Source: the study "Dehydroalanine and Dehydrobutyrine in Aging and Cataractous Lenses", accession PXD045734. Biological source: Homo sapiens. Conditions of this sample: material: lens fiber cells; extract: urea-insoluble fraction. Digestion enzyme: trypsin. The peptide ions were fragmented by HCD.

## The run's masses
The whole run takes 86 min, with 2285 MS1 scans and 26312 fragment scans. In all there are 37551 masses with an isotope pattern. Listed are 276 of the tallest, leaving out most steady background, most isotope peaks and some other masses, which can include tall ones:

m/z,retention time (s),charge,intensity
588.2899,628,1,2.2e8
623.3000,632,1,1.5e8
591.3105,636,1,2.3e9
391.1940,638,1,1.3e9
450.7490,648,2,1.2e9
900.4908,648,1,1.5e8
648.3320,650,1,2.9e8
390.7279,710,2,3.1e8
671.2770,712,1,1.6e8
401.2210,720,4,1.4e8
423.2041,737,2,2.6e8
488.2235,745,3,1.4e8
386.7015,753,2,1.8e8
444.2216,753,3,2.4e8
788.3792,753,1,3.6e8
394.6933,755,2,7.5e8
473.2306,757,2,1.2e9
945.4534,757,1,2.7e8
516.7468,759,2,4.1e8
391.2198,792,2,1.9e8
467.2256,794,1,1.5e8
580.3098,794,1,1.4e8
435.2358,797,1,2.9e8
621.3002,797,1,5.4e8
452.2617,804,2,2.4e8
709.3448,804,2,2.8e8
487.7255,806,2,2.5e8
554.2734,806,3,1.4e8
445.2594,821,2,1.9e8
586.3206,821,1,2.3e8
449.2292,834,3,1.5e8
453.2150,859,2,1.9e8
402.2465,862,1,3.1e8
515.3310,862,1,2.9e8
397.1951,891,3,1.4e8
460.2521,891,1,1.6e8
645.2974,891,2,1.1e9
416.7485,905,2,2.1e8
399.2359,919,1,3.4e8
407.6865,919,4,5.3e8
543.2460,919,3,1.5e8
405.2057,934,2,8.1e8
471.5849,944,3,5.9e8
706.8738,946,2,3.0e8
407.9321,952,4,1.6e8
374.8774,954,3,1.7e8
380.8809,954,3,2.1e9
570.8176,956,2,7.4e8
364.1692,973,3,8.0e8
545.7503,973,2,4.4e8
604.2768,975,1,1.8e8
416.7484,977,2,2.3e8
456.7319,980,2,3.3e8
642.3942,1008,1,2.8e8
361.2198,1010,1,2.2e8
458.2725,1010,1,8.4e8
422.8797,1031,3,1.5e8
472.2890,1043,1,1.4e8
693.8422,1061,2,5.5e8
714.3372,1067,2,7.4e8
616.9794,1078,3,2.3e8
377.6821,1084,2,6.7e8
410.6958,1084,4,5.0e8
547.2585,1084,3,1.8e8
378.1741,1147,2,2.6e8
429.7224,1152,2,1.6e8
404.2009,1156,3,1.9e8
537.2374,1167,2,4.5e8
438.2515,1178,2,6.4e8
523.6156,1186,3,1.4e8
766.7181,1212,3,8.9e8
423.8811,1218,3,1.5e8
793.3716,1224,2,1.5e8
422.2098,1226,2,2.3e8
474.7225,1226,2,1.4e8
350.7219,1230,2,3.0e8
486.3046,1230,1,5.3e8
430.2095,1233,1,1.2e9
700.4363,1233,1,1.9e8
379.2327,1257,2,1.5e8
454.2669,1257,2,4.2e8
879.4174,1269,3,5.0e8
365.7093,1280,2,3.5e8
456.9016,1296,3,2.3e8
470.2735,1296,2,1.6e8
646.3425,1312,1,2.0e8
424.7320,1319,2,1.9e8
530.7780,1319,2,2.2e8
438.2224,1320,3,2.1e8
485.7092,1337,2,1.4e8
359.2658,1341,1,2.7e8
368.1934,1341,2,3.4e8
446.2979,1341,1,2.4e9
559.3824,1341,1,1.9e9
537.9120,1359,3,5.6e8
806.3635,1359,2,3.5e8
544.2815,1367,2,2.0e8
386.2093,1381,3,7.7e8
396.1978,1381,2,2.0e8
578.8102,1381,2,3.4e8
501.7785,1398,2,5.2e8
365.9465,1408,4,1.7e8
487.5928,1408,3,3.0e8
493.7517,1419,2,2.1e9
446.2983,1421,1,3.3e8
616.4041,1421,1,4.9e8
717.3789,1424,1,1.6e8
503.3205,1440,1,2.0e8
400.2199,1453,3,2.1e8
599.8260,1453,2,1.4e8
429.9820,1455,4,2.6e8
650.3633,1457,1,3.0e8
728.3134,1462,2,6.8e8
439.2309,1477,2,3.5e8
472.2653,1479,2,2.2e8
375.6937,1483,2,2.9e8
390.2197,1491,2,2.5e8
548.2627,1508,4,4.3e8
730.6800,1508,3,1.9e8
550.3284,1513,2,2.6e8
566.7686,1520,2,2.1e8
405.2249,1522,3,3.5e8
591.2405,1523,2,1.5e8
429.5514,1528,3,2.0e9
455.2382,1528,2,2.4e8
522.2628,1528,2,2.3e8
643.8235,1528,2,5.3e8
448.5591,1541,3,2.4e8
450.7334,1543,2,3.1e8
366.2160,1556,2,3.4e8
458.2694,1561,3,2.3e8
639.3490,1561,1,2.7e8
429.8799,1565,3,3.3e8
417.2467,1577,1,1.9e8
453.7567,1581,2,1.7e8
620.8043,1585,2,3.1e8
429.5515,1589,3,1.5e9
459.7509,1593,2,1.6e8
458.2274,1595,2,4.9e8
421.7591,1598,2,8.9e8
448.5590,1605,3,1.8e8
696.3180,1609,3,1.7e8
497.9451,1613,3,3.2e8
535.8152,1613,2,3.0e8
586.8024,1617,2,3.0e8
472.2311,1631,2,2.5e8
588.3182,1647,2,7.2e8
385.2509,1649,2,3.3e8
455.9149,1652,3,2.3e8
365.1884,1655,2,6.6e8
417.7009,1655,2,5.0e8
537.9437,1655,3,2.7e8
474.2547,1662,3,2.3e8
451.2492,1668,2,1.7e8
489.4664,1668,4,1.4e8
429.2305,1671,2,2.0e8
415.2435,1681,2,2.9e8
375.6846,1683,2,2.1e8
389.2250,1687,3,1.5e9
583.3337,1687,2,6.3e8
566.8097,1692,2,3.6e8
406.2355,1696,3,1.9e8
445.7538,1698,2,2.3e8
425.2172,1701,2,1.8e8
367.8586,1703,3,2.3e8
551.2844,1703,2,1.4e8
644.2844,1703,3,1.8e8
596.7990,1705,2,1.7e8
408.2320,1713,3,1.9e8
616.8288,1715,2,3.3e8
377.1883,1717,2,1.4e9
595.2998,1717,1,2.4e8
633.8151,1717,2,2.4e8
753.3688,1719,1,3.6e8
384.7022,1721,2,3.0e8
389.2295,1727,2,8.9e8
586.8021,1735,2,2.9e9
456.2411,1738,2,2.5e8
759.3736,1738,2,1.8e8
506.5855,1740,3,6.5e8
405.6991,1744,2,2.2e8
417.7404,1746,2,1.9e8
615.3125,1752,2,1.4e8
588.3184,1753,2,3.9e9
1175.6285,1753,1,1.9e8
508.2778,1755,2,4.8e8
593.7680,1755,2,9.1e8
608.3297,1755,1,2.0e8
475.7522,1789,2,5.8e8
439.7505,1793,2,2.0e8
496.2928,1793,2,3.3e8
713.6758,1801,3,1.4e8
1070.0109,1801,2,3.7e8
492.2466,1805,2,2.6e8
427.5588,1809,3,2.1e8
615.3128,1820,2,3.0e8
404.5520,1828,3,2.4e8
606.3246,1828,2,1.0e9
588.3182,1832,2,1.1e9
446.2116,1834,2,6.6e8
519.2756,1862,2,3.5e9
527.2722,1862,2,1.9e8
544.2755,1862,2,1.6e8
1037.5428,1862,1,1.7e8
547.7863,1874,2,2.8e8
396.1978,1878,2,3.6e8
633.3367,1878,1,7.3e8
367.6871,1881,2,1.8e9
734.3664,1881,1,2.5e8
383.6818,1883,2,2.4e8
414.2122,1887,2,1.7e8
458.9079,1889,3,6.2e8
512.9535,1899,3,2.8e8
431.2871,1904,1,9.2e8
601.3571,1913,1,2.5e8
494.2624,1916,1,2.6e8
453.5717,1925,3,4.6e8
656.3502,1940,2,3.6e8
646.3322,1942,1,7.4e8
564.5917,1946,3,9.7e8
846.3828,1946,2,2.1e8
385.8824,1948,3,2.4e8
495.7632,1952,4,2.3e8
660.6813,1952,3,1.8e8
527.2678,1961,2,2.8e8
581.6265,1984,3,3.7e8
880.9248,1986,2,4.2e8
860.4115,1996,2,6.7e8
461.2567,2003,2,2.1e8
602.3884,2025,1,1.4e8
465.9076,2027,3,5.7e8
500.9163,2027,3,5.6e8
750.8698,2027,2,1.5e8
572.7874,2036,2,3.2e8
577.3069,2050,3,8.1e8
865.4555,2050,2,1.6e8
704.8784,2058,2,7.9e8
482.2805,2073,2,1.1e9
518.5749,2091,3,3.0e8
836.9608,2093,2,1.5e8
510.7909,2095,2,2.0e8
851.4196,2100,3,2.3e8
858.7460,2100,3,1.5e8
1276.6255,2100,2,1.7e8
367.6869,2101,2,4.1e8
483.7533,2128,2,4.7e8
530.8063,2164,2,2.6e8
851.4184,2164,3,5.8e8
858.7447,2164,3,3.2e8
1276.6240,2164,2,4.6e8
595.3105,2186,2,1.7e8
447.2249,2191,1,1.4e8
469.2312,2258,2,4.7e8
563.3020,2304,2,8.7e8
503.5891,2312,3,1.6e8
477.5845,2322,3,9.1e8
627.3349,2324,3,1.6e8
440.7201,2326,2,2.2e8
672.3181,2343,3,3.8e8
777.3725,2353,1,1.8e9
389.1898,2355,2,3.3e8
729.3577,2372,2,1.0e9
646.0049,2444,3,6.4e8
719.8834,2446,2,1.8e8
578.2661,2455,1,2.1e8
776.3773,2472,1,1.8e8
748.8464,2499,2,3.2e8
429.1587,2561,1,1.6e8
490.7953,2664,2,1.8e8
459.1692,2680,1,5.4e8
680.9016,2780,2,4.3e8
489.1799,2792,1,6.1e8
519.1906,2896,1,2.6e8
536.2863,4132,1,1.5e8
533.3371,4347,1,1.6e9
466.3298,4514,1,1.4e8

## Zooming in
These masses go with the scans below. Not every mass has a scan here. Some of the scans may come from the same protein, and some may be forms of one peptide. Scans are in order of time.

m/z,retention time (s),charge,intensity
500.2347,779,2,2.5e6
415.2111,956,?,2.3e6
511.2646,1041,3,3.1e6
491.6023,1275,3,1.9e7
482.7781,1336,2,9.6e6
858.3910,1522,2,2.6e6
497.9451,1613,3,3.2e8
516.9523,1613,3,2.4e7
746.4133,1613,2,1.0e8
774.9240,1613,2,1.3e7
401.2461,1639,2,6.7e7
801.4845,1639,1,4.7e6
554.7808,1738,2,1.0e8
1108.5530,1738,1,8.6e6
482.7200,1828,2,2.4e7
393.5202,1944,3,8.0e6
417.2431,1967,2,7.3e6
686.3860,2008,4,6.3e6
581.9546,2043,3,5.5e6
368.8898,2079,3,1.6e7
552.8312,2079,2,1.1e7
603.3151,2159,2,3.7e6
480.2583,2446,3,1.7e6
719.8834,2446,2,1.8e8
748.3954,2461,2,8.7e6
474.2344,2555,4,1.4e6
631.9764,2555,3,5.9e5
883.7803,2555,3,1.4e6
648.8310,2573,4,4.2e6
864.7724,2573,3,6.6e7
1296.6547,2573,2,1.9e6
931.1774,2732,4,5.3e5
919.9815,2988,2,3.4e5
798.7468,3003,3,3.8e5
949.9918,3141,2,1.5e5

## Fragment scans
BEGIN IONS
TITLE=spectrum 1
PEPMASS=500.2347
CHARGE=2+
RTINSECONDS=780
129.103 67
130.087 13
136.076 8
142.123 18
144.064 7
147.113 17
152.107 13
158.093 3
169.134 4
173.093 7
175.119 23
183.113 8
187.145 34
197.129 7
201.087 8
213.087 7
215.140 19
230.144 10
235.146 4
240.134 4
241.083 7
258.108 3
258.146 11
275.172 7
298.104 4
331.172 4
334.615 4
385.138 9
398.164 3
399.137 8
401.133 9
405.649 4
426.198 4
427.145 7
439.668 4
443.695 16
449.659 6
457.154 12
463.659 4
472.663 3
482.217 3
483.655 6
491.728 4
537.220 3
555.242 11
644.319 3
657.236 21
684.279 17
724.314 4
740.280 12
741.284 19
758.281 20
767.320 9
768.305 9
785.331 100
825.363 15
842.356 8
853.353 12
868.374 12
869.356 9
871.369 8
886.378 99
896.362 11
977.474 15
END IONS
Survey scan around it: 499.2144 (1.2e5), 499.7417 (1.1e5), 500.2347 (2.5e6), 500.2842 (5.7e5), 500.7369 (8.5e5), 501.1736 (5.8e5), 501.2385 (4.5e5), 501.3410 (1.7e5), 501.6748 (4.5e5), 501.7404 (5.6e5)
Identified fragments: 129.103 (y1-H2O), 130.087 (y1-NH3), 147.113 (y1), 187.145 (a2), 197.129 (b2-H2O), 215.140 (b2), 258.108 (internal QE), 258.146 (y2-H2O), 443.695 (y7++), 491.728 (prec-NH3++), 555.242 (y4), 684.279 (y5), 724.314 (b6), 767.320 (y6-H2O), 768.305 (y6-NH3), 785.331 (y6), 825.363 (a7), 853.353 (b7), 868.374 (y7-H2O), 869.356 (y7-NH3), 886.378 (y7)
Possible sequences:
* LTTEEQEK, carrying a sodium ion in place of a proton (+21.982 Da) at an undetermined site - fairly confident
Protein: Gap junction alpha-8 protein (GJA8, P48165)

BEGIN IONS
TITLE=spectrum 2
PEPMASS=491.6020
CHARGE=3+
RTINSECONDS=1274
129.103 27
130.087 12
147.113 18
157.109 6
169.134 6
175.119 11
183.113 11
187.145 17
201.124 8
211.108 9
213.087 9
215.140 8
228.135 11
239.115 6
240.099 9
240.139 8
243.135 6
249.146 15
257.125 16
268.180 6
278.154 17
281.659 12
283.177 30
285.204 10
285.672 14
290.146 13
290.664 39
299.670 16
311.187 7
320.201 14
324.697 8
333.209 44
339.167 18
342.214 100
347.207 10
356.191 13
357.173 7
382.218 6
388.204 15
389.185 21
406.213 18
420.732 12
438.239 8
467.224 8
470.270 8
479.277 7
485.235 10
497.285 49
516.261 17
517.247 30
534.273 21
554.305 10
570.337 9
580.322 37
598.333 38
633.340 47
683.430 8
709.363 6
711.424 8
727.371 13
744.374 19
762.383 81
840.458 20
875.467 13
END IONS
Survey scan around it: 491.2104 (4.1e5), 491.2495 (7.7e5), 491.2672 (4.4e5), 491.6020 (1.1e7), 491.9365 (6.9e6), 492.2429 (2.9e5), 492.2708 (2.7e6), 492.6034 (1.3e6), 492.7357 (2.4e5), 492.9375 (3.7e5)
Identified fragments: 129.103 (y1-H2O), 130.087 (y1-NH3), 147.113 (y1), 187.145 (internal TI-CO), 213.087 (internal PD), 215.140 (internal TI), 228.135 (internal VQ), 240.139 (b4-H2O++), 243.135 (internal IE), 249.146 (b4++), 257.125 (internal QQ), 268.180 (b2-NH3), 278.154 (y2), 285.204 (b2), 290.664 (b5-H2O++), 299.670 (b5++), 347.207 (b6-H2O++), 388.204 (y3-H2O), 389.185 (y3-NH3), 406.213 (y3), 420.732 (b7++), 438.239 (y7++), 470.270 (b8++), 479.277 (b4-H2O), 485.235 (internal EVQQ), 497.285 (b4), 516.261 (y4-H2O), 517.247 (y4-NH3), 534.273 (y4), 570.337 (a5), 580.322 (b5-H2O), 598.333 (b5), 633.340 (y5), 711.424 (b6), 744.374 (y6-H2O), 762.383 (y6), 840.458 (b7), 875.467 (y7)
Possible sequences:
* RKPDTIEVQQMK - confident
Protein: Moesin (MSN, P26038) (or a close relative)

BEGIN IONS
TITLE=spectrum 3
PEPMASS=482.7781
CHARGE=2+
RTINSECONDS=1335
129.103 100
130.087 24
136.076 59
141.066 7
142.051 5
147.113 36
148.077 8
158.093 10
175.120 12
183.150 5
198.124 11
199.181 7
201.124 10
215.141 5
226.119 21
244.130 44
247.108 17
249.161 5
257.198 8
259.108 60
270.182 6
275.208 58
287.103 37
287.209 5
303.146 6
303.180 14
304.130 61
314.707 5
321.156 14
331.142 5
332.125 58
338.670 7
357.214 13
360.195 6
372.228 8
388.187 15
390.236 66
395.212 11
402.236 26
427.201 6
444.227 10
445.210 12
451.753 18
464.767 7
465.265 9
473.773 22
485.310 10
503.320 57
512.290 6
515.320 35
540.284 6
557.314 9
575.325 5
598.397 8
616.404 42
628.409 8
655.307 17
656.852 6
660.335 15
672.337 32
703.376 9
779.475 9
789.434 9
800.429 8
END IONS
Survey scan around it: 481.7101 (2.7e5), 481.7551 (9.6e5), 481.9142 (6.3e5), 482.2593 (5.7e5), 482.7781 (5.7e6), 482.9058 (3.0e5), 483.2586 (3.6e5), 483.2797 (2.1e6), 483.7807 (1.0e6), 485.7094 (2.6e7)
Identified fragments: 129.103 (y1-H2O), 130.087 (y1-NH3), 136.076 (immonium Y), 147.113 (y1), 158.093 (a1), 244.130 (internal DK), 257.198 (y2-H2O), 275.208 (y2), 321.156 (a2), 331.142 (b2-H2O), 332.125 (b2-NH3), 357.214 (internal LDK), 372.228 (y3-H2O), 390.236 (y3), 444.227 (b3-H2O), 445.210 (b3-NH3), 473.773 (prec-H2O++), 485.310 (y4-H2O), 503.320 (y4), 557.314 (b4-H2O), 575.325 (b4), 598.397 (y5-H2O), 616.404 (y5), 672.337 (b5-H2O), 779.475 (y6), 800.429 (b6-H2O)
Possible sequences:
* [Carbamidomethyl]-QYLLDKK - leaning
Protein: Gamma-crystallin S (CRYGS, P22914), if the peptide is right

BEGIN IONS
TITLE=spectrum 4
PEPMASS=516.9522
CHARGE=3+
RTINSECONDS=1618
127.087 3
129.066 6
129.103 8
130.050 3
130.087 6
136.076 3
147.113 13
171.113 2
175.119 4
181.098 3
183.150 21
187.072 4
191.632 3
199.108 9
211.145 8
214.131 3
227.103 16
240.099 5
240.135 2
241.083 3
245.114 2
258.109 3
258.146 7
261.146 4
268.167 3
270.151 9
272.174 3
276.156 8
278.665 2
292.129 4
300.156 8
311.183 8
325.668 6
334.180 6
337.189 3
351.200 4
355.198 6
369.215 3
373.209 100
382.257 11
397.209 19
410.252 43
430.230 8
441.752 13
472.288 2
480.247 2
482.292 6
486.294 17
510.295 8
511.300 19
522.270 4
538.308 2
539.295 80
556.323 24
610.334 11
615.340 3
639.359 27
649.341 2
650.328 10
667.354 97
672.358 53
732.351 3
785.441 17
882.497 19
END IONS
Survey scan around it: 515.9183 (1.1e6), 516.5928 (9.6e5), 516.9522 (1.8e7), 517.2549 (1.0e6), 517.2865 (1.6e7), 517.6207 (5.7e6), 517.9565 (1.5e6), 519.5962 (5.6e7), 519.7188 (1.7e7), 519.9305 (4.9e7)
Identified fragments: 129.103 (y1-H2O), 130.087 (y1-NH3), 147.113 (y1), 171.113 (internal LG), 183.150 (internal PL-CO), 187.072 (internal GE), 199.108 (internal PE-CO), 211.145 (internal PL), 214.131 (b1), 227.103 (internal PE), 240.099 (internal EQ-H2O), 258.109 (internal EQ), 258.146 (y2-H2O), 261.146 (b4-H2O++), 268.167 (internal PLG), 270.151 (b4++), 276.156 (y2), 300.156 (internal LGE), 311.183 (b2), 325.668 (b5-NH3++), 334.180 (b5++), 355.198 (y3-H2O), 373.209 (y3), 382.257 (a3), 397.209 (internal PLGE), 410.252 (b3), 441.752 (y8++), 486.294 (y4), 510.295 (internal PLGEI), 511.300 (a4), 522.270 (b4-NH3), 539.295 (b4), 615.340 (y5), 639.359 (a5), 649.341 (b5-H2O), 650.328 (b5-NH3), 667.354 (b5), 672.358 (y6), 785.441 (y7), 882.497 (y8)
Possible sequences:
* [Carbamidomethyl]-RPVEQPLGEIPEK - fairly confident
Protein: Gap junction alpha-8 protein (GJA8, P48165)

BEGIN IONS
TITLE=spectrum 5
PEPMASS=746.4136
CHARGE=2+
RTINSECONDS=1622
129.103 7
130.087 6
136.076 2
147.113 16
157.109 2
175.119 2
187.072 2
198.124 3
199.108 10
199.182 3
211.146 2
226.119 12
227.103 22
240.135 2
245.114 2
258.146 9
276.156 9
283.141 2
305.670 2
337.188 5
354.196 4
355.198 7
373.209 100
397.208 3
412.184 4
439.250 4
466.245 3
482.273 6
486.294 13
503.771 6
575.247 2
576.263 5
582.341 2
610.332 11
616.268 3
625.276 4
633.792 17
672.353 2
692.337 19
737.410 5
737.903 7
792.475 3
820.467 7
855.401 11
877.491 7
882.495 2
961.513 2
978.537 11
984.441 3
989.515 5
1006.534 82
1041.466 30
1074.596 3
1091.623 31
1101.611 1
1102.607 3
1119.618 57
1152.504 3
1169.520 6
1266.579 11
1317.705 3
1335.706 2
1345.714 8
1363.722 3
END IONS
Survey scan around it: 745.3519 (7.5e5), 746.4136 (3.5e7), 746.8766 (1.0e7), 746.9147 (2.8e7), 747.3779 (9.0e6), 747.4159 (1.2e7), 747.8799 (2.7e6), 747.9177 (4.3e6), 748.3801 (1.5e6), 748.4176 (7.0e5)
Compared with scan 4, this peptide measures about 57.02 Da lighter. The peaks in common include scan 4's y1, y2, y3, y4, y6 and y8. Shifted by that mass: scan 4's b4 to 482.273, b5 to 610.332.
Identified fragments: 129.103 (y1-H2O), 130.087 (y1-NH3), 147.113 (y1), 187.072 (internal GE), 198.124 (internal QP-CO), 199.108 (internal PE-CO), 211.146 (internal PL), 226.119 (internal QP), 227.103 (internal PE), 258.146 (y2-H2O), 276.156 (y2), 354.196 (b6++), 355.198 (y3-H2O), 373.209 (y3), 397.208 (internal PLGE), 439.250 (b8++), 482.273 (b4), 486.294 (y4), 503.771 (b9++), 582.341 (a5), 610.332 (b5), 672.353 (y6), 737.410 (prec-H2O++), 737.903 (prec-NH3++), 792.475 (a7), 820.467 (b7), 877.491 (b8), 882.495 (y8), 978.537 (a9), 989.515 (b9-NH3), 1006.534 (b9), 1091.623 (a10), 1101.611 (b10-H2O), 1119.618 (b10), 1317.705 (y12-H2O), 1345.714 (b12)
Possible sequences:
* RPVEQPLGEIPEK - confident
Protein: Gap junction alpha-8 protein (GJA8, P48165)

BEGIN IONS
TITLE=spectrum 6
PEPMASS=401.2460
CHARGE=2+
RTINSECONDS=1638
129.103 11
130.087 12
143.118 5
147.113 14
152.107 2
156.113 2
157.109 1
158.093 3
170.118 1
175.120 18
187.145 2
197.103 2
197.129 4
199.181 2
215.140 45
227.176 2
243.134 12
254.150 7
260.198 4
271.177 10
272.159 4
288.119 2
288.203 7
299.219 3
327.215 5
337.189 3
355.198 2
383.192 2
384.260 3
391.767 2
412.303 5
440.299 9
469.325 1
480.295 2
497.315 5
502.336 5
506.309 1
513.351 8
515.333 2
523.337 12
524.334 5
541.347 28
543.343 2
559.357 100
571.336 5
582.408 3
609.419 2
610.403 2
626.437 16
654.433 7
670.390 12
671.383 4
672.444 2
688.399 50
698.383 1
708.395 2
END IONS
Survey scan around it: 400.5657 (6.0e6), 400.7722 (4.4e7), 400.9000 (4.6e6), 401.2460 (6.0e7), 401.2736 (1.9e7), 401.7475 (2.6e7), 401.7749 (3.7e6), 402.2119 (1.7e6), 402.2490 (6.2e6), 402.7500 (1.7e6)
Identified fragments: 157.109 (y1-H2O), 158.093 (y1-NH3), 175.120 (y1), 199.181 (internal LL-CO), 215.140 (a2), 227.176 (internal LL), 243.134 (b2), 271.177 (y2-NH3), 272.159 (a3), 288.119 (internal EGT), 288.203 (y2), 383.192 (b4-H2O), 384.260 (y3-NH3), 502.336 (y4), 541.347 (y5-H2O), 559.357 (y5), 670.390 (y6-H2O), 688.399 (y6)
Possible sequences:
* LEGTLLR - confident
Protein: Gap junction alpha-8 protein (GJA8, P48165)

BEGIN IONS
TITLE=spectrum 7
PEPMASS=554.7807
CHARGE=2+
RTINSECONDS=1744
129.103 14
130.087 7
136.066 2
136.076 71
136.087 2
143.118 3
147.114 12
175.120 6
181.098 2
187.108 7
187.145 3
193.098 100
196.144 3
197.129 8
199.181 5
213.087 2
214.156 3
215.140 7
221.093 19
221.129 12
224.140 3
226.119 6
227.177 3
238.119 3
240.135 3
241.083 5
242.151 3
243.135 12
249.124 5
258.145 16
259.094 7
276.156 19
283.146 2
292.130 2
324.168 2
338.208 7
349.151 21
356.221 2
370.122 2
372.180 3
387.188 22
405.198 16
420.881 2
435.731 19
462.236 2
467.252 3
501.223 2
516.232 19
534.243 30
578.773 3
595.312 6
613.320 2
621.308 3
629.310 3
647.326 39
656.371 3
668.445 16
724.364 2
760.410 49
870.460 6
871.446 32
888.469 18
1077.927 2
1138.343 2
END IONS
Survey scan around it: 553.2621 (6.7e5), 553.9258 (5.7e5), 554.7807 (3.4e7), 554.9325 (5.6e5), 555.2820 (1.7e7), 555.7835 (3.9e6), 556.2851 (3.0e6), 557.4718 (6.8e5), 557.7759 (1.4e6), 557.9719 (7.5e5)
Identified fragments: 129.103 (y1-H2O), 130.087 (y1-NH3), 136.076 (immonium Y), 147.114 (y1), 193.098 (a2), 199.181 (internal LL-CO), 214.156 (internal QL-CO), 215.140 (internal LE-CO), 221.093 (b2), 227.177 (internal LL), 241.083 (internal EE-H2O), 242.151 (internal QL), 243.135 (internal LE), 258.145 (y2-H2O), 259.094 (internal EE), 276.156 (y2), 292.130 (internal YQ), 324.168 (y5++), 338.208 (internal LLE-H2O), 349.151 (b3), 356.221 (internal LLE), 372.180 (internal LEE), 387.188 (y3-H2O), 405.198 (y3), 435.731 (y7-H2O++), 462.236 (b4), 501.223 (internal LEEE), 516.232 (y4-H2O), 534.243 (y4), 629.310 (y5-H2O), 647.326 (y5), 760.410 (y6), 870.460 (y7-H2O), 871.446 (y7-NH3), 888.469 (y7)
Possible sequences:
* GYQLLEEEK - confident
Protein: Gap junction alpha-8 protein (GJA8, P48165)

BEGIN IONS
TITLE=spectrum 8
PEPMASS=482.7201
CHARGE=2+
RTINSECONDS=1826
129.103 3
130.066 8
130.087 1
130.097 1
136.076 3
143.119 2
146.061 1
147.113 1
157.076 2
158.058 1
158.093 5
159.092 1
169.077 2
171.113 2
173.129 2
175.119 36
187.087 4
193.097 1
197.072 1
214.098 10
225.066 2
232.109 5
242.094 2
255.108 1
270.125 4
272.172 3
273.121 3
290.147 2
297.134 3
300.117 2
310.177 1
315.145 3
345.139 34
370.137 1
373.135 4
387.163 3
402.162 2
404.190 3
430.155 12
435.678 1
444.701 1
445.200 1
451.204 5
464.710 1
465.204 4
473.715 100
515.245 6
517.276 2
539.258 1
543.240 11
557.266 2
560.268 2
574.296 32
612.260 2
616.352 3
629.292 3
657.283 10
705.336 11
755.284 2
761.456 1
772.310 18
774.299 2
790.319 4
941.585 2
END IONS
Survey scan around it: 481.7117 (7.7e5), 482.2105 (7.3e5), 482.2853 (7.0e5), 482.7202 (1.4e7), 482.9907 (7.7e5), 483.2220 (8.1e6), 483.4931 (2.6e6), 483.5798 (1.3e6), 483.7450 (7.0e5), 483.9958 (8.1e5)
Identified fragments: 143.119 (internal GL-CO), 158.093 (y1-NH3), 159.092 (immonium W), 171.113 (internal GL), 175.119 (y1), 232.109 (a1), 273.121 (y2-NH3), 290.147 (y2), 373.135 (b2-H2O), 387.163 (y3-NH3), 404.190 (y3), 430.155 (b3-H2O), 473.715 (prec-H2O++), 517.276 (y4), 543.240 (b4-H2O), 557.266 (y5-NH3), 574.296 (y5), 657.283 (b5-H2O), 705.336 (y6), 772.310 (b6-H2O), 790.319 (b6)
Possible sequences:
* [Carbamidomethyl]-W[Oxidation]MGLNDR - fairly confident
Protein: Gamma-crystallin S (CRYGS, P22914)

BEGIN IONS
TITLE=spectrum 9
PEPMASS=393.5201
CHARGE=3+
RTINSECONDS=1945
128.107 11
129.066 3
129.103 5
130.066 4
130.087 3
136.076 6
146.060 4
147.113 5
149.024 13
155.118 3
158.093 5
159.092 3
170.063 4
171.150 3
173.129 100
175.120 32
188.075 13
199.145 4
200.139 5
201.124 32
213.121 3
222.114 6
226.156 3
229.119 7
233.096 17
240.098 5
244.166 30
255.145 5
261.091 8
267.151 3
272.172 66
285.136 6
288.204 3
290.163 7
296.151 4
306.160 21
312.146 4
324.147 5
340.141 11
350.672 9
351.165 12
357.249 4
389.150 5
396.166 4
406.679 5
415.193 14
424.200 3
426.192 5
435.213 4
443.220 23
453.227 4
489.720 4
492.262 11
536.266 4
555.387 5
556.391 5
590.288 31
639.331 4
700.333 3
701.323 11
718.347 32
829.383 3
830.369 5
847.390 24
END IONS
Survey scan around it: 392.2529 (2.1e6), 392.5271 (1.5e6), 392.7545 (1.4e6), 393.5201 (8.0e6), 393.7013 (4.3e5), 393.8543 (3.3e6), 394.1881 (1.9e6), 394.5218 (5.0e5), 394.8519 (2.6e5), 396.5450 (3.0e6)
Identified fragments: 158.093 (y1-NH3), 173.129 (a2), 175.120 (y1), 201.124 (b2), 222.114 (y3++), 233.096 (internal ME-CO), 261.091 (internal ME), 285.136 (internal FH), 306.160 (y2), 351.165 (y5-NH3++), 389.150 (internal MEQ), 415.193 (y6-H2O++), 424.200 (y6++), 426.192 (y3-NH3), 443.220 (y3), 489.720 (y7++), 590.288 (y4), 701.323 (y5-NH3), 718.347 (y5), 829.383 (y6-H2O), 830.369 (y6-NH3), 847.390 (y6)
Possible sequences:
* SIMEQFHMR - confident
Protein: Gamma-crystallin S (CRYGS, P22914)

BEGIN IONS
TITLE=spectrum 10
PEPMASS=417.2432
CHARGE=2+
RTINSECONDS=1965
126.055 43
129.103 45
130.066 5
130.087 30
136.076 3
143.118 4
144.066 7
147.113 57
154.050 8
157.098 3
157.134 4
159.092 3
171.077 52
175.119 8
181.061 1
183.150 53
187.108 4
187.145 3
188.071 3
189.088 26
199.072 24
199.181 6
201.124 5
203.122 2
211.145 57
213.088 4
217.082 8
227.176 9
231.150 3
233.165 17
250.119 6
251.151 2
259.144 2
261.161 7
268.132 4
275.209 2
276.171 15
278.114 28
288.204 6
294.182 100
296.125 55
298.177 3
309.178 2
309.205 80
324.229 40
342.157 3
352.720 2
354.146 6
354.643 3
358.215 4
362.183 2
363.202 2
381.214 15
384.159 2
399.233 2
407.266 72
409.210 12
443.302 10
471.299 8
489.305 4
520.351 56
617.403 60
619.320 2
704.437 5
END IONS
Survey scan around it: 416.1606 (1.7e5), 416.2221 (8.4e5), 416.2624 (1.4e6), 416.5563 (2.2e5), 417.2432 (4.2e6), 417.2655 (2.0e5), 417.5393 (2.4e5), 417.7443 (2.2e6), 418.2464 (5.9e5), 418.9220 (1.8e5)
Identified fragments: 129.103 (y1-H2O), 130.087 (y1-NH3), 147.113 (y1), 183.150 (internal PL-CO), 189.088 (a2), 199.072 (b2-H2O), 199.181 (internal LL-CO), 211.145 (internal PL), 217.082 (b2), 227.176 (internal LL), 233.165 (internal LF-CO), 261.161 (internal LF), 276.171 (y2-H2O), 294.182 (y2), 296.125 (b3-H2O), 298.177 (internal SPL), 309.205 (y5++), 324.229 (internal PLL), 352.720 (y6++), 407.266 (y3), 409.210 (b4-H2O), 471.299 (internal PLLF), 520.351 (y4), 617.403 (y5), 704.437 (y6)
Possible sequences:
* ESPLLFK - fairly confident
Protein: Moesin (MSN, P26038)

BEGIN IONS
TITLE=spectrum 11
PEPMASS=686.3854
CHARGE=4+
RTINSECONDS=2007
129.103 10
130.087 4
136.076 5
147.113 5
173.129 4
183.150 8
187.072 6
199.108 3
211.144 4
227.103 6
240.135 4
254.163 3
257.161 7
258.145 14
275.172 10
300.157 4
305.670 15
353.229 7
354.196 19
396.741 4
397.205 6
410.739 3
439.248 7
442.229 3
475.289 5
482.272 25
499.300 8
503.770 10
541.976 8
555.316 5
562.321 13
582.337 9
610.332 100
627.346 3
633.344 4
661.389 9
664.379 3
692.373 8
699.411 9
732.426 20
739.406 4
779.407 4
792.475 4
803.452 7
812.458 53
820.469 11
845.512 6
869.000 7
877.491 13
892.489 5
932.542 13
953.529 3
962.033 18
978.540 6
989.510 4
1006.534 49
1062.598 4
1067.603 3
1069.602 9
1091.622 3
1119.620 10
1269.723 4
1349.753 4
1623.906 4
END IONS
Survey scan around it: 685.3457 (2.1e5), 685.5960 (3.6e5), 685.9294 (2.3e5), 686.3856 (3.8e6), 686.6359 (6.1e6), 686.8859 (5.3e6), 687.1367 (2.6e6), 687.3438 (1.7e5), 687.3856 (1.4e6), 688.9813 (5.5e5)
Compared with scan 5, this peptide measures about 1250.70 Da heavier. Recurring here: that scan's b6++, b7, b8, b8++, b9, b9++, b10 and y1. Moved by the same mass: that scan's y3 to 1623.906 (y15 here).
Identified fragments: 129.103 (y1-H2O), 130.087 (y1-NH3), 147.113 (y1), 183.150 (internal PL-CO), 187.072 (internal GE), 199.108 (internal PE-CO), 211.144 (internal PL), 227.103 (internal PE), 254.163 (b2), 257.161 (y2-H2O), 258.145 (y2-NH3), 275.172 (y2), 300.157 (internal LGE), 305.670 (b5++), 353.229 (b3), 354.196 (b6++), 410.739 (b7++), 439.248 (b8++), 442.229 (internal PEKS), 475.289 (y4), 482.272 (b4), 503.770 (b9++), 541.976 (y15+++), 555.316 (internal PEKSL), 562.321 (y5), 582.337 (a5), 610.332 (b5), 633.344 (b17+++), 661.389 (y6), 692.373 (internal PEKSLH), 699.411 (y13++), 732.426 (y7), 792.475 (a7), 812.458 (y15++), 820.469 (b7), 845.512 (y8), 869.000 (y16++), 877.491 (b8), 932.542 (y9), 962.033 (y18++), 978.540 (a9), 989.510 (b9-NH3), 1006.534 (b9), 1069.602 (y10), 1091.622 (a10), 1119.620 (b10), 1269.723 (y12), 1623.906 (y15)
Possible sequences:
* RPVEQPLGEIPEKSLHSIAVSSIQK - confident
Protein: Gap junction alpha-8 protein (GJA8, P48165)

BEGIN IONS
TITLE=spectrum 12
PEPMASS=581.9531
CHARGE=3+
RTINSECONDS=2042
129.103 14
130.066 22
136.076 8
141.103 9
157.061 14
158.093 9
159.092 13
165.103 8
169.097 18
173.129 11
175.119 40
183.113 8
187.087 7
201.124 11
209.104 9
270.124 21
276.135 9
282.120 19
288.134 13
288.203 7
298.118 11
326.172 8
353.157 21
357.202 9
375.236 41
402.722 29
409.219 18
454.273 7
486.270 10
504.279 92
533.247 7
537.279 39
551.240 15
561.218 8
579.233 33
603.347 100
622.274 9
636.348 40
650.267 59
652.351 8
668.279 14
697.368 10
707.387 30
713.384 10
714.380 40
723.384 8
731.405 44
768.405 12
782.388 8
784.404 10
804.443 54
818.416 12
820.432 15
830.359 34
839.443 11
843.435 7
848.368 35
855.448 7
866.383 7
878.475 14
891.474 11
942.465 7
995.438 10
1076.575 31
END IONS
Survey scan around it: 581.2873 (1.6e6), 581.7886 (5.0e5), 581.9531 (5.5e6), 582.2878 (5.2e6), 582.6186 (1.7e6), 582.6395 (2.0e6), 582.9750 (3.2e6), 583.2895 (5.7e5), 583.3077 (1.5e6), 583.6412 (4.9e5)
Identified fragments: 141.103 (internal AP-CO), 158.093 (y1-NH3), 159.092 (immonium W), 169.097 (internal AP), 173.129 (internal SI-CO), 175.119 (y1), 183.113 (internal SI-H2O), 201.124 (internal SI), 209.104 (internal HA), 276.135 (internal FQ), 282.120 (internal GSH), 288.134 (a2), 288.203 (y2), 298.118 (b2-H2O), 353.157 (internal GSHA), 357.202 (y6-H2O++), 375.236 (y3), 486.270 (y4-H2O), 504.279 (y4), 579.233 (b5-H2O), 603.347 (y5), 650.267 (b6-H2O), 668.279 (b6), 714.380 (y6-NH3), 731.405 (y6), 848.368 (b8-H2O), 866.383 (b8), 878.475 (y7), 995.438 (b9-H2O), 1076.575 (y9)
Possible sequences:
* EWGSHAPTFQVQ[Deamidated]SIR - confident
Protein: Beta-crystallin A4 (CRYBA4, P53673)

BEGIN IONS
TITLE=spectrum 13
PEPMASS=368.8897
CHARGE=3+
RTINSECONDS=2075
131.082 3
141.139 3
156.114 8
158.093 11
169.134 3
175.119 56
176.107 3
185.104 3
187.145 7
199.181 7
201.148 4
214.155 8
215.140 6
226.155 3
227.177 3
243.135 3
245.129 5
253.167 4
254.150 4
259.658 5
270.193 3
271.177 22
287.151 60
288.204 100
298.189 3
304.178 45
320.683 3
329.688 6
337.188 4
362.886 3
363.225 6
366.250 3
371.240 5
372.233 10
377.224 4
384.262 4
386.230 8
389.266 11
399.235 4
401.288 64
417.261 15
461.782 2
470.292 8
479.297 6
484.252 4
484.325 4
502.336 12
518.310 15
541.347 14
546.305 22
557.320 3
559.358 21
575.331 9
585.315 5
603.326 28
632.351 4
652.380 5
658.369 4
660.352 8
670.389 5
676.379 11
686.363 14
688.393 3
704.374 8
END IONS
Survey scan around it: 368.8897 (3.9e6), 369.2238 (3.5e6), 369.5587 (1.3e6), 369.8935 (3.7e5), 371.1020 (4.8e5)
Against scan 6, this peptide measures about 303.17 Da heavier. The peaks in common include that scan's y1, y2, y4 and y5. Moved by the same mass: scan 6's b2 to 546.305 (b4 here).
Identified fragments: 158.093 (y1-NH3), 175.119 (y1), 187.145 (internal TL-CO), 199.181 (internal LL-CO), 201.148 (y3++), 215.140 (internal TL), 227.177 (internal LL), 243.135 (internal LE), 270.193 (y2-H2O), 271.177 (y2-NH3), 287.151 (b2-NH3), 288.204 (y2), 304.178 (b2), 362.886 (prec-H2O+++), 384.262 (y3-NH3), 389.266 (a3), 399.235 (internal RLE), 401.288 (y3), 417.261 (b3), 470.292 (y8-H2O++), 479.297 (y8++), 484.325 (y4-H2O), 502.336 (y4), 518.310 (a4), 541.347 (y5-H2O), 546.305 (b4), 559.358 (y5), 575.331 (a5), 585.315 (b5-H2O), 603.326 (b5), 670.389 (y6-H2O), 676.379 (a6), 686.363 (b6-H2O), 704.374 (b6)
Possible sequences:
* FRLEGTLLR - confident
Protein: Gap junction alpha-8 protein (GJA8, P48165)

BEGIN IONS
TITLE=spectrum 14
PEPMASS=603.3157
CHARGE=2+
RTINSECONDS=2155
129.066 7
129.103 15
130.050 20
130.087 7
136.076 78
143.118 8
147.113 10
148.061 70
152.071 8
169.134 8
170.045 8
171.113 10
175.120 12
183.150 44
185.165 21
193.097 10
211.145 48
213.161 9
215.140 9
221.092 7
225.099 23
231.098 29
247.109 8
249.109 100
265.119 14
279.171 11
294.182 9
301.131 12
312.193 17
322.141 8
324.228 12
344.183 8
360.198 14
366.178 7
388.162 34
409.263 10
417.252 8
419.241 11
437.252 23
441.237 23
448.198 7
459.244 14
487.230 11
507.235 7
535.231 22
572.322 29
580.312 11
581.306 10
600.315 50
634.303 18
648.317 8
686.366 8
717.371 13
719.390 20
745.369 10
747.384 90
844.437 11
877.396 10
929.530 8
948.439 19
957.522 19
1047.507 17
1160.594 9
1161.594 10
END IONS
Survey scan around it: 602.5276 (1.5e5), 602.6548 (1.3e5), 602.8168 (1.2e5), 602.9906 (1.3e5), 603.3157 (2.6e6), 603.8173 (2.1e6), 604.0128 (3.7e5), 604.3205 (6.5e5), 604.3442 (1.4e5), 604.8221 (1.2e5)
Identified fragments: 130.050 (y1-H2O), 136.076 (immonium Y), 148.061 (y1), 183.150 (internal PL-CO), 185.165 (a2), 211.145 (internal PL), 213.161 (b2), 215.140 (internal LT), 225.099 (internal SH), 231.098 (y2-H2O), 249.109 (y2), 294.182 (internal PLT-H2O), 301.131 (internal HY), 312.193 (internal PLT), 344.183 (y3-H2O), 388.162 (internal SHY), 419.241 (b4-H2O), 437.252 (b4), 441.237 (y4-H2O), 448.198 (internal HYF), 459.244 (y4), 487.230 (internal VSHY), 535.231 (internal SHYF), 572.322 (a5), 600.315 (b5), 719.390 (a6), 747.384 (b6), 844.437 (b7), 929.530 (a8), 957.522 (b8)
Possible sequences:
* IVSHYFPLTE - confident
Protein: Gap junction alpha-8 protein (GJA8, P48165)

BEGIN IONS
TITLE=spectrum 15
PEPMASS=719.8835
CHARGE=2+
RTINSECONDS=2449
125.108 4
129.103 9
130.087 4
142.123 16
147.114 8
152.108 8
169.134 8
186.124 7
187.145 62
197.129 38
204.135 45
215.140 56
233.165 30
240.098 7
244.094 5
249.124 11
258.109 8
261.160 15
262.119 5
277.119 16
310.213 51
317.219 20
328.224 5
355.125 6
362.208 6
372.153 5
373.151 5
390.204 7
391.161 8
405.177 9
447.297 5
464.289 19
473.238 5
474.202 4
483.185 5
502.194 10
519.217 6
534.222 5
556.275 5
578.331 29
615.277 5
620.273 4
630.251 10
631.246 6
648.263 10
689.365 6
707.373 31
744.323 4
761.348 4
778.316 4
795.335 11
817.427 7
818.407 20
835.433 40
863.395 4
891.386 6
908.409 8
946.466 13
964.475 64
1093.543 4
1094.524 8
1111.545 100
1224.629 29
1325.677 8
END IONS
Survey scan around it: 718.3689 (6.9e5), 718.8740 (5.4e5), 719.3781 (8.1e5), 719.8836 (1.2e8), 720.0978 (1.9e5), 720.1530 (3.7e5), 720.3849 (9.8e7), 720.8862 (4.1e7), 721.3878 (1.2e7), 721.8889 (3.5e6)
Identified fragments: 129.103 (y1-H2O), 130.087 (y1-NH3), 147.114 (y1), 186.124 (y2-H2O), 187.145 (a2), 197.129 (b2-H2O), 204.135 (y2), 215.140 (b2), 233.165 (internal IF-CO), 240.098 (internal EQ-H2O), 244.094 (internal EN), 249.124 (internal FE-CO), 258.109 (internal EQ), 261.160 (internal IF), 262.119 (internal NF), 277.119 (internal FE), 310.213 (b3-H2O), 317.219 (y3), 328.224 (b3), 362.208 (internal TIF), 372.153 (internal QEN), 373.151 (internal ENF-H2O), 390.204 (internal IFE), 391.161 (internal ENF), 405.177 (internal FEQ), 464.289 (y4), 534.222 (internal FEQE), 556.275 (y9++), 578.331 (y5), 689.365 (y6-H2O), 707.373 (y6), 817.427 (y7-H2O), 818.407 (y7-NH3), 835.433 (y7), 946.466 (y8-H2O), 964.475 (y8), 1093.543 (y9-H2O), 1094.524 (y9-NH3), 1111.545 (y9), 1224.629 (y10), 1325.677 (y11)
Possible sequences:
* LTIFEQENFLGK - confident
Protein: Beta-crystallin A4 (CRYBA4, P53673)

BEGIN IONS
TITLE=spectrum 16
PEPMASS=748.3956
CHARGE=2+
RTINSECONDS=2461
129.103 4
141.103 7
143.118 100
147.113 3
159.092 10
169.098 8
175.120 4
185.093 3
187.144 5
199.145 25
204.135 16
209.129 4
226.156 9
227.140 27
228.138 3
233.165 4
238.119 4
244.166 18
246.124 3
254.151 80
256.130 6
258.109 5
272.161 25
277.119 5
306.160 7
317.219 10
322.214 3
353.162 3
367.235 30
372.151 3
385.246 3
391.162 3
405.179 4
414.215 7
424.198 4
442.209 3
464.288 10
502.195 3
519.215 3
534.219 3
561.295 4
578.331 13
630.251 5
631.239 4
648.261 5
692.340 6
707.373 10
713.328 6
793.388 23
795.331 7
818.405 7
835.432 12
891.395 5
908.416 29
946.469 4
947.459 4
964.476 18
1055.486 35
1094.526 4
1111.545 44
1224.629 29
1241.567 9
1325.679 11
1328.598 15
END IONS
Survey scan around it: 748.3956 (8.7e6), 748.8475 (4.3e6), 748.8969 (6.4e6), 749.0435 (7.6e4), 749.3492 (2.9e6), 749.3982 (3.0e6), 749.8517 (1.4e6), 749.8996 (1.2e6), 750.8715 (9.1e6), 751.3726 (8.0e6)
Relative to scan 15, this peptide measures about 57.02 Da heavier. Shared peaks include that scan's y4, y5, y6, y7, y8, y9, y10 and y11. Shifted by that mass: scan 15's b2 to 272.161, b3 to 385.246.
Identified fragments: 129.103 (y1-H2O), 143.118 (a1), 147.113 (y1), 204.135 (y2), 244.166 (a2), 254.151 (b2-H2O), 258.109 (internal EQ), 272.161 (b2), 277.119 (internal FE), 317.219 (y3), 367.235 (b3-H2O), 372.151 (internal QEN), 385.246 (b3), 391.162 (internal ENF), 405.179 (internal FEQ), 464.288 (y4), 534.219 (internal FEQE), 578.331 (y5), 707.373 (y6), 818.405 (y7-NH3), 835.432 (y7), 946.469 (y8-H2O), 964.476 (y8), 1094.526 (y9-NH3), 1111.545 (y9), 1224.629 (y10), 1325.679 (y11)
Possible sequences:
* [Carbamidomethyl]-LTIFEQENFLGK - fairly confident
Protein: Beta-crystallin A4 (CRYBA4, P53673)

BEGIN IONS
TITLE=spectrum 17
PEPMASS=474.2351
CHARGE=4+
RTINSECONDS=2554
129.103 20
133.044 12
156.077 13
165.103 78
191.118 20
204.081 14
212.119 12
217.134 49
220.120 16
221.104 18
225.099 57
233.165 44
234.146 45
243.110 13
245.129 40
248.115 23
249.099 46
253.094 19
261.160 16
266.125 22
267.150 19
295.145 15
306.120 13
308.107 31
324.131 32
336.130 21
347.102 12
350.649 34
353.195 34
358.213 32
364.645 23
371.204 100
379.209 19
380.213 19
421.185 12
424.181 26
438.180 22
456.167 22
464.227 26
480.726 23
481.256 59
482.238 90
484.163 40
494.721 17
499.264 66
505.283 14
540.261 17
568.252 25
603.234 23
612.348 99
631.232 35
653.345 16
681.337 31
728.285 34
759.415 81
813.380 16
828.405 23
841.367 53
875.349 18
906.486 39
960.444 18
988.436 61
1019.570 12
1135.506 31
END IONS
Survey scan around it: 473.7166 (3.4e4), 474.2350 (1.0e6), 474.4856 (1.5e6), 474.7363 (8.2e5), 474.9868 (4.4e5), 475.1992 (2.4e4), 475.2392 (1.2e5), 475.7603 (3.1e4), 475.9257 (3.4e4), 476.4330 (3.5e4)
Identified fragments: 129.103 (y1-H2O), 133.044 (immonium C(cam)), 217.134 (internal PF-CO), 225.099 (internal HS), 233.165 (internal FL-CO), 234.146 (y2), 245.129 (internal PF), 253.094 (internal DH), 261.160 (internal FL), 266.125 (internal QH), 267.150 (internal FF-CO), 295.145 (internal FF), 308.107 (b2), 324.131 (internal ADH), 347.102 (internal C[Carbamidomethyl]AD), 353.195 (y3-H2O), 358.213 (internal PFL), 364.645 (b6++), 371.204 (y3), 379.209 (internal IQH), 380.213 (y6++), 421.185 (internal ADHP), 438.180 (b7++), 481.256 (y4-H2O), 482.238 (y4-NH3), 484.163 (internal C[Carbamidomethyl]ADH), 494.721 (b8++), 499.264 (y4), 505.283 (internal PFLF), 568.252 (b9++), 603.234 (a5), 612.348 (y5), 631.232 (b5), 728.285 (b6), 759.415 (y6), 875.349 (b7), 906.486 (y7), 960.444 (a8), 988.436 (b8), 1019.570 (y8), 1135.506 (b9)
Possible sequences:
* FC[Carbamidomethyl]ADHPFLFFIQHSK - confident
Protein: Serpin B6 (SERPINB6, P35237)

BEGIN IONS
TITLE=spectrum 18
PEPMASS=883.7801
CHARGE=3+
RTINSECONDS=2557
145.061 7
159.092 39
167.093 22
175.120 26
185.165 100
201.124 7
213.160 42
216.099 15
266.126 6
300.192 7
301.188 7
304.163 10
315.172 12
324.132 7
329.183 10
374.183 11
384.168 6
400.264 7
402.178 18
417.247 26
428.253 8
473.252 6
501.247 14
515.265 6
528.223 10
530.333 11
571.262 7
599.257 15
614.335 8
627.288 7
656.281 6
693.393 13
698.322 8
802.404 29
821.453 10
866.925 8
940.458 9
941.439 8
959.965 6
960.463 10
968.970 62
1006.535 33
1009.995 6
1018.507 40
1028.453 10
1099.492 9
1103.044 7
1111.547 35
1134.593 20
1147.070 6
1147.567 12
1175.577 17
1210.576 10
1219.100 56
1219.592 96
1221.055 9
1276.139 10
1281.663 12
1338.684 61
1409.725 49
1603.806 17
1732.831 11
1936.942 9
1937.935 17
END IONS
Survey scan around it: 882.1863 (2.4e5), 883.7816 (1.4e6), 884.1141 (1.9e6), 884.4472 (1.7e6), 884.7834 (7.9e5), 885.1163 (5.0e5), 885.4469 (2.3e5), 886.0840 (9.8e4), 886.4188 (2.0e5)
Identified fragments: 145.061 (internal SG), 159.092 (immonium W), 175.120 (y1), 185.165 (a2), 201.124 (internal LS), 213.160 (b2), 216.099 (internal SGA), 266.126 (internal H[Carbamidomethyl]A), 300.192 (b3), 304.163 (y2), 324.132 (internal EH[Carbamidomethyl]), 329.183 (internal LSGA), 402.178 (internal SGAW), 417.247 (y3), 428.253 (b5), 528.223 (internal GFEH[Carbamidomethyl]), 530.333 (y4), 614.335 (b6), 693.393 (y5), 802.404 (y13++), 821.453 (y6), 866.925 (y14++), 940.458 (y15++), 959.965 (y16-H2O++), 960.463 (y16-NH3++), 968.970 (y16++), 1006.535 (y8), 1009.995 (y17-NH3++), 1018.507 (y17++), 1111.547 (y18++), 1134.593 (y9), 1147.070 (y19++), 1147.567 (y19++ isotope), 1175.577 (y20++), 1210.576 (y21-NH3++), 1219.100 (y21++), 1219.592 (y21++ isotope), 1281.663 (y10), 1338.684 (y11), 1409.725 (y12), 1603.806 (y13), 1732.831 (y14), 1936.942 (y16), 1937.935 (y16 isotope)
Possible sequences:
* VLSGAWVGFEH[Carbamidomethyl]AGFQGQQYILER - fairly confident
Protein: Beta-crystallin A4 (CRYBA4, P53673)

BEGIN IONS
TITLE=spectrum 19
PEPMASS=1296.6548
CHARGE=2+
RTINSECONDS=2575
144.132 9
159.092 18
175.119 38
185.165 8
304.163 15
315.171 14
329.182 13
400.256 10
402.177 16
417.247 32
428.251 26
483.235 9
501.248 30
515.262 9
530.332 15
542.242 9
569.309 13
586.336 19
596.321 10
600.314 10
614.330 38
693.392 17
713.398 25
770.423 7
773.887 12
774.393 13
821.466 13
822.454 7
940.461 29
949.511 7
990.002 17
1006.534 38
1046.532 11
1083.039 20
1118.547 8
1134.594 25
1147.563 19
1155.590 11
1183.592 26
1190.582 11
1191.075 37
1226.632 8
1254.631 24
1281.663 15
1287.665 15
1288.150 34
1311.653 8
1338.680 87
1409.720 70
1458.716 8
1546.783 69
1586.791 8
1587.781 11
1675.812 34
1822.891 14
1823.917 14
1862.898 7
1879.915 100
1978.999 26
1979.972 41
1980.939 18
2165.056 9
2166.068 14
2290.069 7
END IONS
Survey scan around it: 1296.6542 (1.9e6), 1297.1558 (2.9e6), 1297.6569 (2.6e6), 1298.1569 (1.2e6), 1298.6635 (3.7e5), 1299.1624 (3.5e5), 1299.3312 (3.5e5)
Against scan 18, the neutral mass is about 57.02 Da lighter. Shared peaks include scan 18's y3, y4, y5, y8, y9, y10, y11 and y12. Shifted by that mass, divided by the ion's charge: scan 18's y13 to 1546.783, y13++ to 773.887, y14 to 1675.812, y16 to 1879.915, y16++ to 940.461.
Identified fragments: 159.092 (immonium W), 175.119 (y1), 185.165 (a2), 304.163 (y2), 329.182 (internal LSGA), 400.256 (a5), 402.177 (internal SGAW), 417.247 (y3), 428.251 (b5), 530.332 (y4), 586.336 (a6), 596.321 (b6-H2O), 614.330 (b6), 693.392 (y5), 713.398 (b7), 770.423 (b8), 773.887 (y13++), 774.393 (y13++ isotope), 940.461 (y16++), 949.511 (y7), 990.002 (y17++), 1006.534 (y8), 1046.532 (b10), 1083.039 (y18++), 1118.547 (y19++), 1134.594 (y9), 1183.592 (b11), 1190.582 (y21++), 1226.632 (a12), 1254.631 (b12), 1281.663 (y10), 1287.665 (prec-H2O++), 1288.150 (prec-NH3++), 1311.653 (b13), 1338.680 (y11), 1409.720 (y12), 1458.716 (b14), 1546.783 (y13), 1586.791 (b15), 1587.781 (b15 isotope), 1675.812 (y14), 1822.891 (y15), 1862.898 (y16-NH3), 1879.915 (y16), 1978.999 (y17), 2165.056 (y18), 2166.068 (y18 isotope)
Possible sequences:
* VLSGAWVGFEHAGFQGQQYILER - confident
Protein: Beta-crystallin A4 (CRYBA4, P53673)

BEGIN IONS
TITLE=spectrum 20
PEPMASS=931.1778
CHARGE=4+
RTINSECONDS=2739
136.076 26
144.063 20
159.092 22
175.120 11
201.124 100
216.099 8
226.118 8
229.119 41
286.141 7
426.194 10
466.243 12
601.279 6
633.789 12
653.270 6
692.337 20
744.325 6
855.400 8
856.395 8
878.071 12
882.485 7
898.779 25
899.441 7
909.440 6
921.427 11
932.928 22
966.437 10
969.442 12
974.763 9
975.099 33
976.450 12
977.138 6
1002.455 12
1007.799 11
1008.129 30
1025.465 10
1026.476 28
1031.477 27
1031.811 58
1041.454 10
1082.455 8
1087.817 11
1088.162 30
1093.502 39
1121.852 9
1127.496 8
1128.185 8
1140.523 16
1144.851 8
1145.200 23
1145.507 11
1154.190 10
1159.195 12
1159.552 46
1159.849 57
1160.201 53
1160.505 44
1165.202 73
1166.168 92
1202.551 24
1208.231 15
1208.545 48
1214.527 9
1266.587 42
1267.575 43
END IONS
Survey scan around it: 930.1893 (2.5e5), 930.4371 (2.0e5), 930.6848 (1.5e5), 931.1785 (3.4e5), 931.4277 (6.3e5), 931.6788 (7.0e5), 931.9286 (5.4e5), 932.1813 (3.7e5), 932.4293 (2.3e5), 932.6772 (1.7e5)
Identified fragments: 136.076 (immonium Y), 159.092 (immonium W), 175.120 (y1), 201.124 (a2), 216.099 (internal GGT), 229.119 (b2), 286.141 (b3), 426.194 (b5-H2O), 466.243 (y3), 633.789 (y10++), 692.337 (y5), 855.400 (y6), 966.437 (y7-H2O), 974.763 (y23+++), 1007.799 (y24+++), 1008.129 (y24+++ isotope), 1031.477 (y25+++), 1031.811 (y25+++ isotope), 1041.454 (y8), 1093.502 (y26+++), 1165.202 (y29+++), 1208.231 (y30+++), 1266.587 (y10)
Possible sequences:
* VEGGTWAVYERPNFAGYMYILPQGEYPEYQR and a potassium ion in place of a proton (+37.956 Da), position not fixed by the fragments - tentative
Protein: Gamma-crystallin S (CRYGS, P22914), if the peptide is right

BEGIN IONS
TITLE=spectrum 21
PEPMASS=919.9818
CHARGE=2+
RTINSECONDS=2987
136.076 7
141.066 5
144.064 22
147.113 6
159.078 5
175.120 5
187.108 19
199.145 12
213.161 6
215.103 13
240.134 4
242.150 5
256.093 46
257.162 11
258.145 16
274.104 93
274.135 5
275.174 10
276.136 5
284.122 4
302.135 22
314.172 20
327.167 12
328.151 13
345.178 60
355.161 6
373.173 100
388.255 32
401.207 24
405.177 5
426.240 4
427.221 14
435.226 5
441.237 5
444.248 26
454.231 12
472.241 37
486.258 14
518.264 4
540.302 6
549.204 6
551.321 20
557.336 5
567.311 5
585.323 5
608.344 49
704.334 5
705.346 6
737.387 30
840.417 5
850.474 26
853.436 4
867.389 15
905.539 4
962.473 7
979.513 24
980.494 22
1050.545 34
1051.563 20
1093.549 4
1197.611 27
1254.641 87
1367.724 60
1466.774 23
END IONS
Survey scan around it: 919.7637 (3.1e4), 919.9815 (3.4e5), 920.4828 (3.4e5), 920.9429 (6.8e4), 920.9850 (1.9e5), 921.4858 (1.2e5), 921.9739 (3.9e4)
Identified fragments: 136.076 (immonium Y), 141.066 (b2-H2O), 147.113 (y1), 159.078 (b2), 187.108 (internal DV-CO), 199.145 (internal VV), 213.161 (internal VL), 215.103 (internal DV), 242.150 (internal LQ), 256.093 (b3-H2O), 257.162 (y2-H2O), 258.145 (y2-NH3), 274.104 (b3), 275.174 (y2), 276.136 (internal GFA), 302.135 (internal SDV), 314.172 (internal DVV), 345.178 (a4), 355.161 (b4-H2O), 373.173 (b4), 388.255 (y3), 401.207 (internal SDVV), 405.177 (internal GFAE), 444.248 (a5), 454.231 (b5-H2O), 472.241 (b5), 551.321 (y4), 567.311 (b6-H2O), 585.323 (b6), 608.344 (y5), 737.387 (y6), 850.474 (y7), 962.473 (y8-NH3), 979.513 (y8), 1050.545 (y9), 1197.611 (y10), 1254.641 (y11), 1367.724 (y12), 1466.774 (y13)
Possible sequences:
* ASDVVLGFAELEGYLQK - confident
Protein: Galactose mutarotase (GALM, Q96C23)

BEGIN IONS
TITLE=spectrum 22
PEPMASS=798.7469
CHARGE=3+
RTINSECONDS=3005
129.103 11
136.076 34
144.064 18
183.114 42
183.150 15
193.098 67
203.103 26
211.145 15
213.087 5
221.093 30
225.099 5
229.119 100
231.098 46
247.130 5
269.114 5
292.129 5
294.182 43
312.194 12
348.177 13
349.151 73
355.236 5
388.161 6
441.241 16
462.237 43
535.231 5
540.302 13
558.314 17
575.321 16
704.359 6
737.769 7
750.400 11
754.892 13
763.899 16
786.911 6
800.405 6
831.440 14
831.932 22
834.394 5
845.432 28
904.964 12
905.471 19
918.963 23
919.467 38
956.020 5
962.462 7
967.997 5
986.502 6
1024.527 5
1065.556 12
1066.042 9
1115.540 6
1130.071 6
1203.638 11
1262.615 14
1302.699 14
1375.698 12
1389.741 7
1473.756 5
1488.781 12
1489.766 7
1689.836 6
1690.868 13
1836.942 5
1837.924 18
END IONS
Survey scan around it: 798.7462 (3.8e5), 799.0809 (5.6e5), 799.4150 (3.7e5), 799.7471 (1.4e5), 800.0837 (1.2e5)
Against scan 7, this peptide measures about 1285.67 Da heavier. Recurring here: scan 7's b2, b3 and b4. Moved by the same mass: scan 7's y3 to 1690.868 (y14 here).
Identified fragments: 136.076 (immonium Y), 183.150 (internal PL-CO), 193.098 (a2), 203.103 (internal TE-CO), 211.145 (internal PL), 213.087 (internal TE-H2O), 221.093 (b2), 225.099 (internal SH), 229.119 (y2-H2O), 231.098 (internal TE), 247.130 (y2), 292.129 (internal YQ), 294.182 (internal PLT-H2O), 312.194 (internal PLT), 348.177 (y3), 349.151 (b3), 355.236 (internal QLL), 388.161 (internal SHY), 462.237 (b4), 535.231 (internal SHYF), 540.302 (y5-H2O), 558.314 (y5), 575.321 (b5), 704.359 (b6), 754.892 (b13-H2O++), 763.899 (b13++), 845.432 (b14++), 918.963 (b15++), 919.467 (b15++ isotope), 962.462 (b8), 1065.556 (b18-H2O++), 1066.042 (b18-NH3++), 1130.071 (b19-H2O++), 1203.638 (b10), 1302.699 (b11), 1389.741 (b12), 1689.836 (b14), 1690.868 (y14), 1836.942 (b15)
Possible sequences:
* GYQLLEEEKIVSHYFPLTEV - confident
Protein: Gap junction alpha-8 protein (GJA8, P48165)

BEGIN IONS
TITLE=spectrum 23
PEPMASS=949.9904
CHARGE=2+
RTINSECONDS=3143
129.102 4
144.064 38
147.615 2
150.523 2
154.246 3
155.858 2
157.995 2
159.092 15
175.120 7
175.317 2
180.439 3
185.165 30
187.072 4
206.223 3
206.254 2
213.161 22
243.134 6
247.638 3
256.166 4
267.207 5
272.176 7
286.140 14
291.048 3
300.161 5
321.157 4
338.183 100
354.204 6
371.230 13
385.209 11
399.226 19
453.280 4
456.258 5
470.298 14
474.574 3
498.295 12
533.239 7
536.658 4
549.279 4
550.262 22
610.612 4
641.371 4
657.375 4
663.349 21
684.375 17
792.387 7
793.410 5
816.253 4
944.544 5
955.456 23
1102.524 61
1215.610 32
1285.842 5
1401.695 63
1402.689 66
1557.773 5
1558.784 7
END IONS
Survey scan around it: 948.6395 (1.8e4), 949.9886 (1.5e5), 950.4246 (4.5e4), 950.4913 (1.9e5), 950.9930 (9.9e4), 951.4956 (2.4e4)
Identified fragments: 159.092 (immonium W), 175.120 (y1), 185.165 (a2), 187.072 (internal EG), 213.161 (b2), 243.134 (internal LE), 286.140 (internal EGV), 321.157 (y2-NH3), 338.183 (y2), 371.230 (a4), 399.226 (b4), 470.298 (a5), 498.295 (b5), 533.239 (y4-NH3), 550.262 (y4), 663.349 (y5), 684.375 (b6), 792.387 (y6), 955.456 (y7), 1102.524 (y8), 1215.610 (y9), 1401.695 (y10), 1402.689 (y10 isotope), 1557.773 (y12), 1558.784 (y12 isotope)
Possible sequences:
* VLEGVWIFYELPN[Deamidated]YR - confident
Protein: Gamma-crystallin S (CRYGS, P22914)

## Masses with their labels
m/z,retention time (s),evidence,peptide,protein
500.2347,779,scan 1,LTTEEQEK with a sodium ion in place of a proton (+21.982 Da); the site is not settled,GJA8
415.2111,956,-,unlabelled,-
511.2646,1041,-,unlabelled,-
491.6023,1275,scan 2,RKPDTIEVQQMK,MSN (or a close relative)
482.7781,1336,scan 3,[Carbamidomethyl]-QYLLDKK (uncertain),"CRYGS, if the peptide is right"
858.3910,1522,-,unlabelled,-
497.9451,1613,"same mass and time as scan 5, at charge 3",RPVEQPLGEIPEK,GJA8
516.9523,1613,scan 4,[Carbamidomethyl]-RPVEQPLGEIPEK,GJA8
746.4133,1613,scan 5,RPVEQPLGEIPEK,GJA8
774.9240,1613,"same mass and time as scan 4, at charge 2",[Carbamidomethyl]-RPVEQPLGEIPEK,GJA8
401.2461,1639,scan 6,LEGTLLR,GJA8
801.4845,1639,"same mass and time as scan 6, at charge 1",LEGTLLR,GJA8
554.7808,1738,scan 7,GYQLLEEEK,GJA8
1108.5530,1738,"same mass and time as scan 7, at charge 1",GYQLLEEEK,GJA8
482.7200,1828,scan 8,[Carbamidomethyl]-W[Oxidation]MGLNDR,CRYGS
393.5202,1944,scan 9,SIMEQFHMR,CRYGS
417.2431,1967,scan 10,ESPLLFK,MSN
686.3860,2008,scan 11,RPVEQPLGEIPEKSLHSIAVSSIQK,GJA8
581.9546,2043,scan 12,EWGSHAPTFQVQ[Deamidated]SIR,CRYBA4
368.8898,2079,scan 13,FRLEGTLLR,GJA8
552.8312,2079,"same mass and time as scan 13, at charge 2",FRLEGTLLR,GJA8
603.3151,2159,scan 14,IVSHYFPLTE,GJA8
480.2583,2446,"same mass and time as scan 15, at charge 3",LTIFEQENFLGK,CRYBA4
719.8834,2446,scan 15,LTIFEQENFLGK,CRYBA4
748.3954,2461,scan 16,[Carbamidomethyl]-LTIFEQENFLGK,CRYBA4
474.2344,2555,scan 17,FC[Carbamidomethyl]ADHPFLFFIQHSK,SERPINB6
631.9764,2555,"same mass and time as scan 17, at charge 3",FC[Carbamidomethyl]ADHPFLFFIQHSK,SERPINB6
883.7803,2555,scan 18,VLSGAWVGFEH[Carbamidomethyl]AGFQGQQYILER,CRYBA4
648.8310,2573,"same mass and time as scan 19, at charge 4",VLSGAWVGFEHAGFQGQQYILER,CRYBA4
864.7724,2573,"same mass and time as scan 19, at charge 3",VLSGAWVGFEHAGFQGQQYILER,CRYBA4
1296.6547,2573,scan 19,VLSGAWVGFEHAGFQGQQYILER,CRYBA4
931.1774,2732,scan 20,VEGGTWAVYERPNFAGYMYILPQGEYPEYQR with a potassium ion in place of a proton (+37.956 Da) (unlocalised) (only a guess),"CRYGS, if the peptide is right"
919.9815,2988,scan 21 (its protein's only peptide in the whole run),ASDVVLGFAELEGYLQK,GALM (rests on one peptide)
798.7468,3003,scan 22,GYQLLEEEKIVSHYFPLTEV,GJA8
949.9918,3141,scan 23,VLEGVWIFYELPN[Deamidated]YR,CRYGS

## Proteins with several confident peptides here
- Scans 1, 4, 5, 6, 7, 11, 13, 14 and 22: 8 peptides of Gap junction alpha-8 protein (GJA8, P48165). These scans cover residues 141-149, 238-262, 265-284 and 356-363 of its 433 residues.
- Scans 2 and 10: 2 peptides of Moesin (MSN, P26038). These scans cover residues 73-79 and 295-306 of its 577 residues. 1 of the peptides could also come from a close relative.
- Scans 8, 9 and 23: 3 peptides of Gamma-crystallin S (CRYGS, P22914). These scans cover residues 73-79, 117-125 and 132-146 of its 178 residues. Scans 3 and 20 may belong here too.
- Scans 12, 15, 16, 18 and 19: 3 peptides of Beta-crystallin A4 (CRYBA4, P53673). These scans cover residues 49-71, 107-118 and 178-192 of its 196 residues.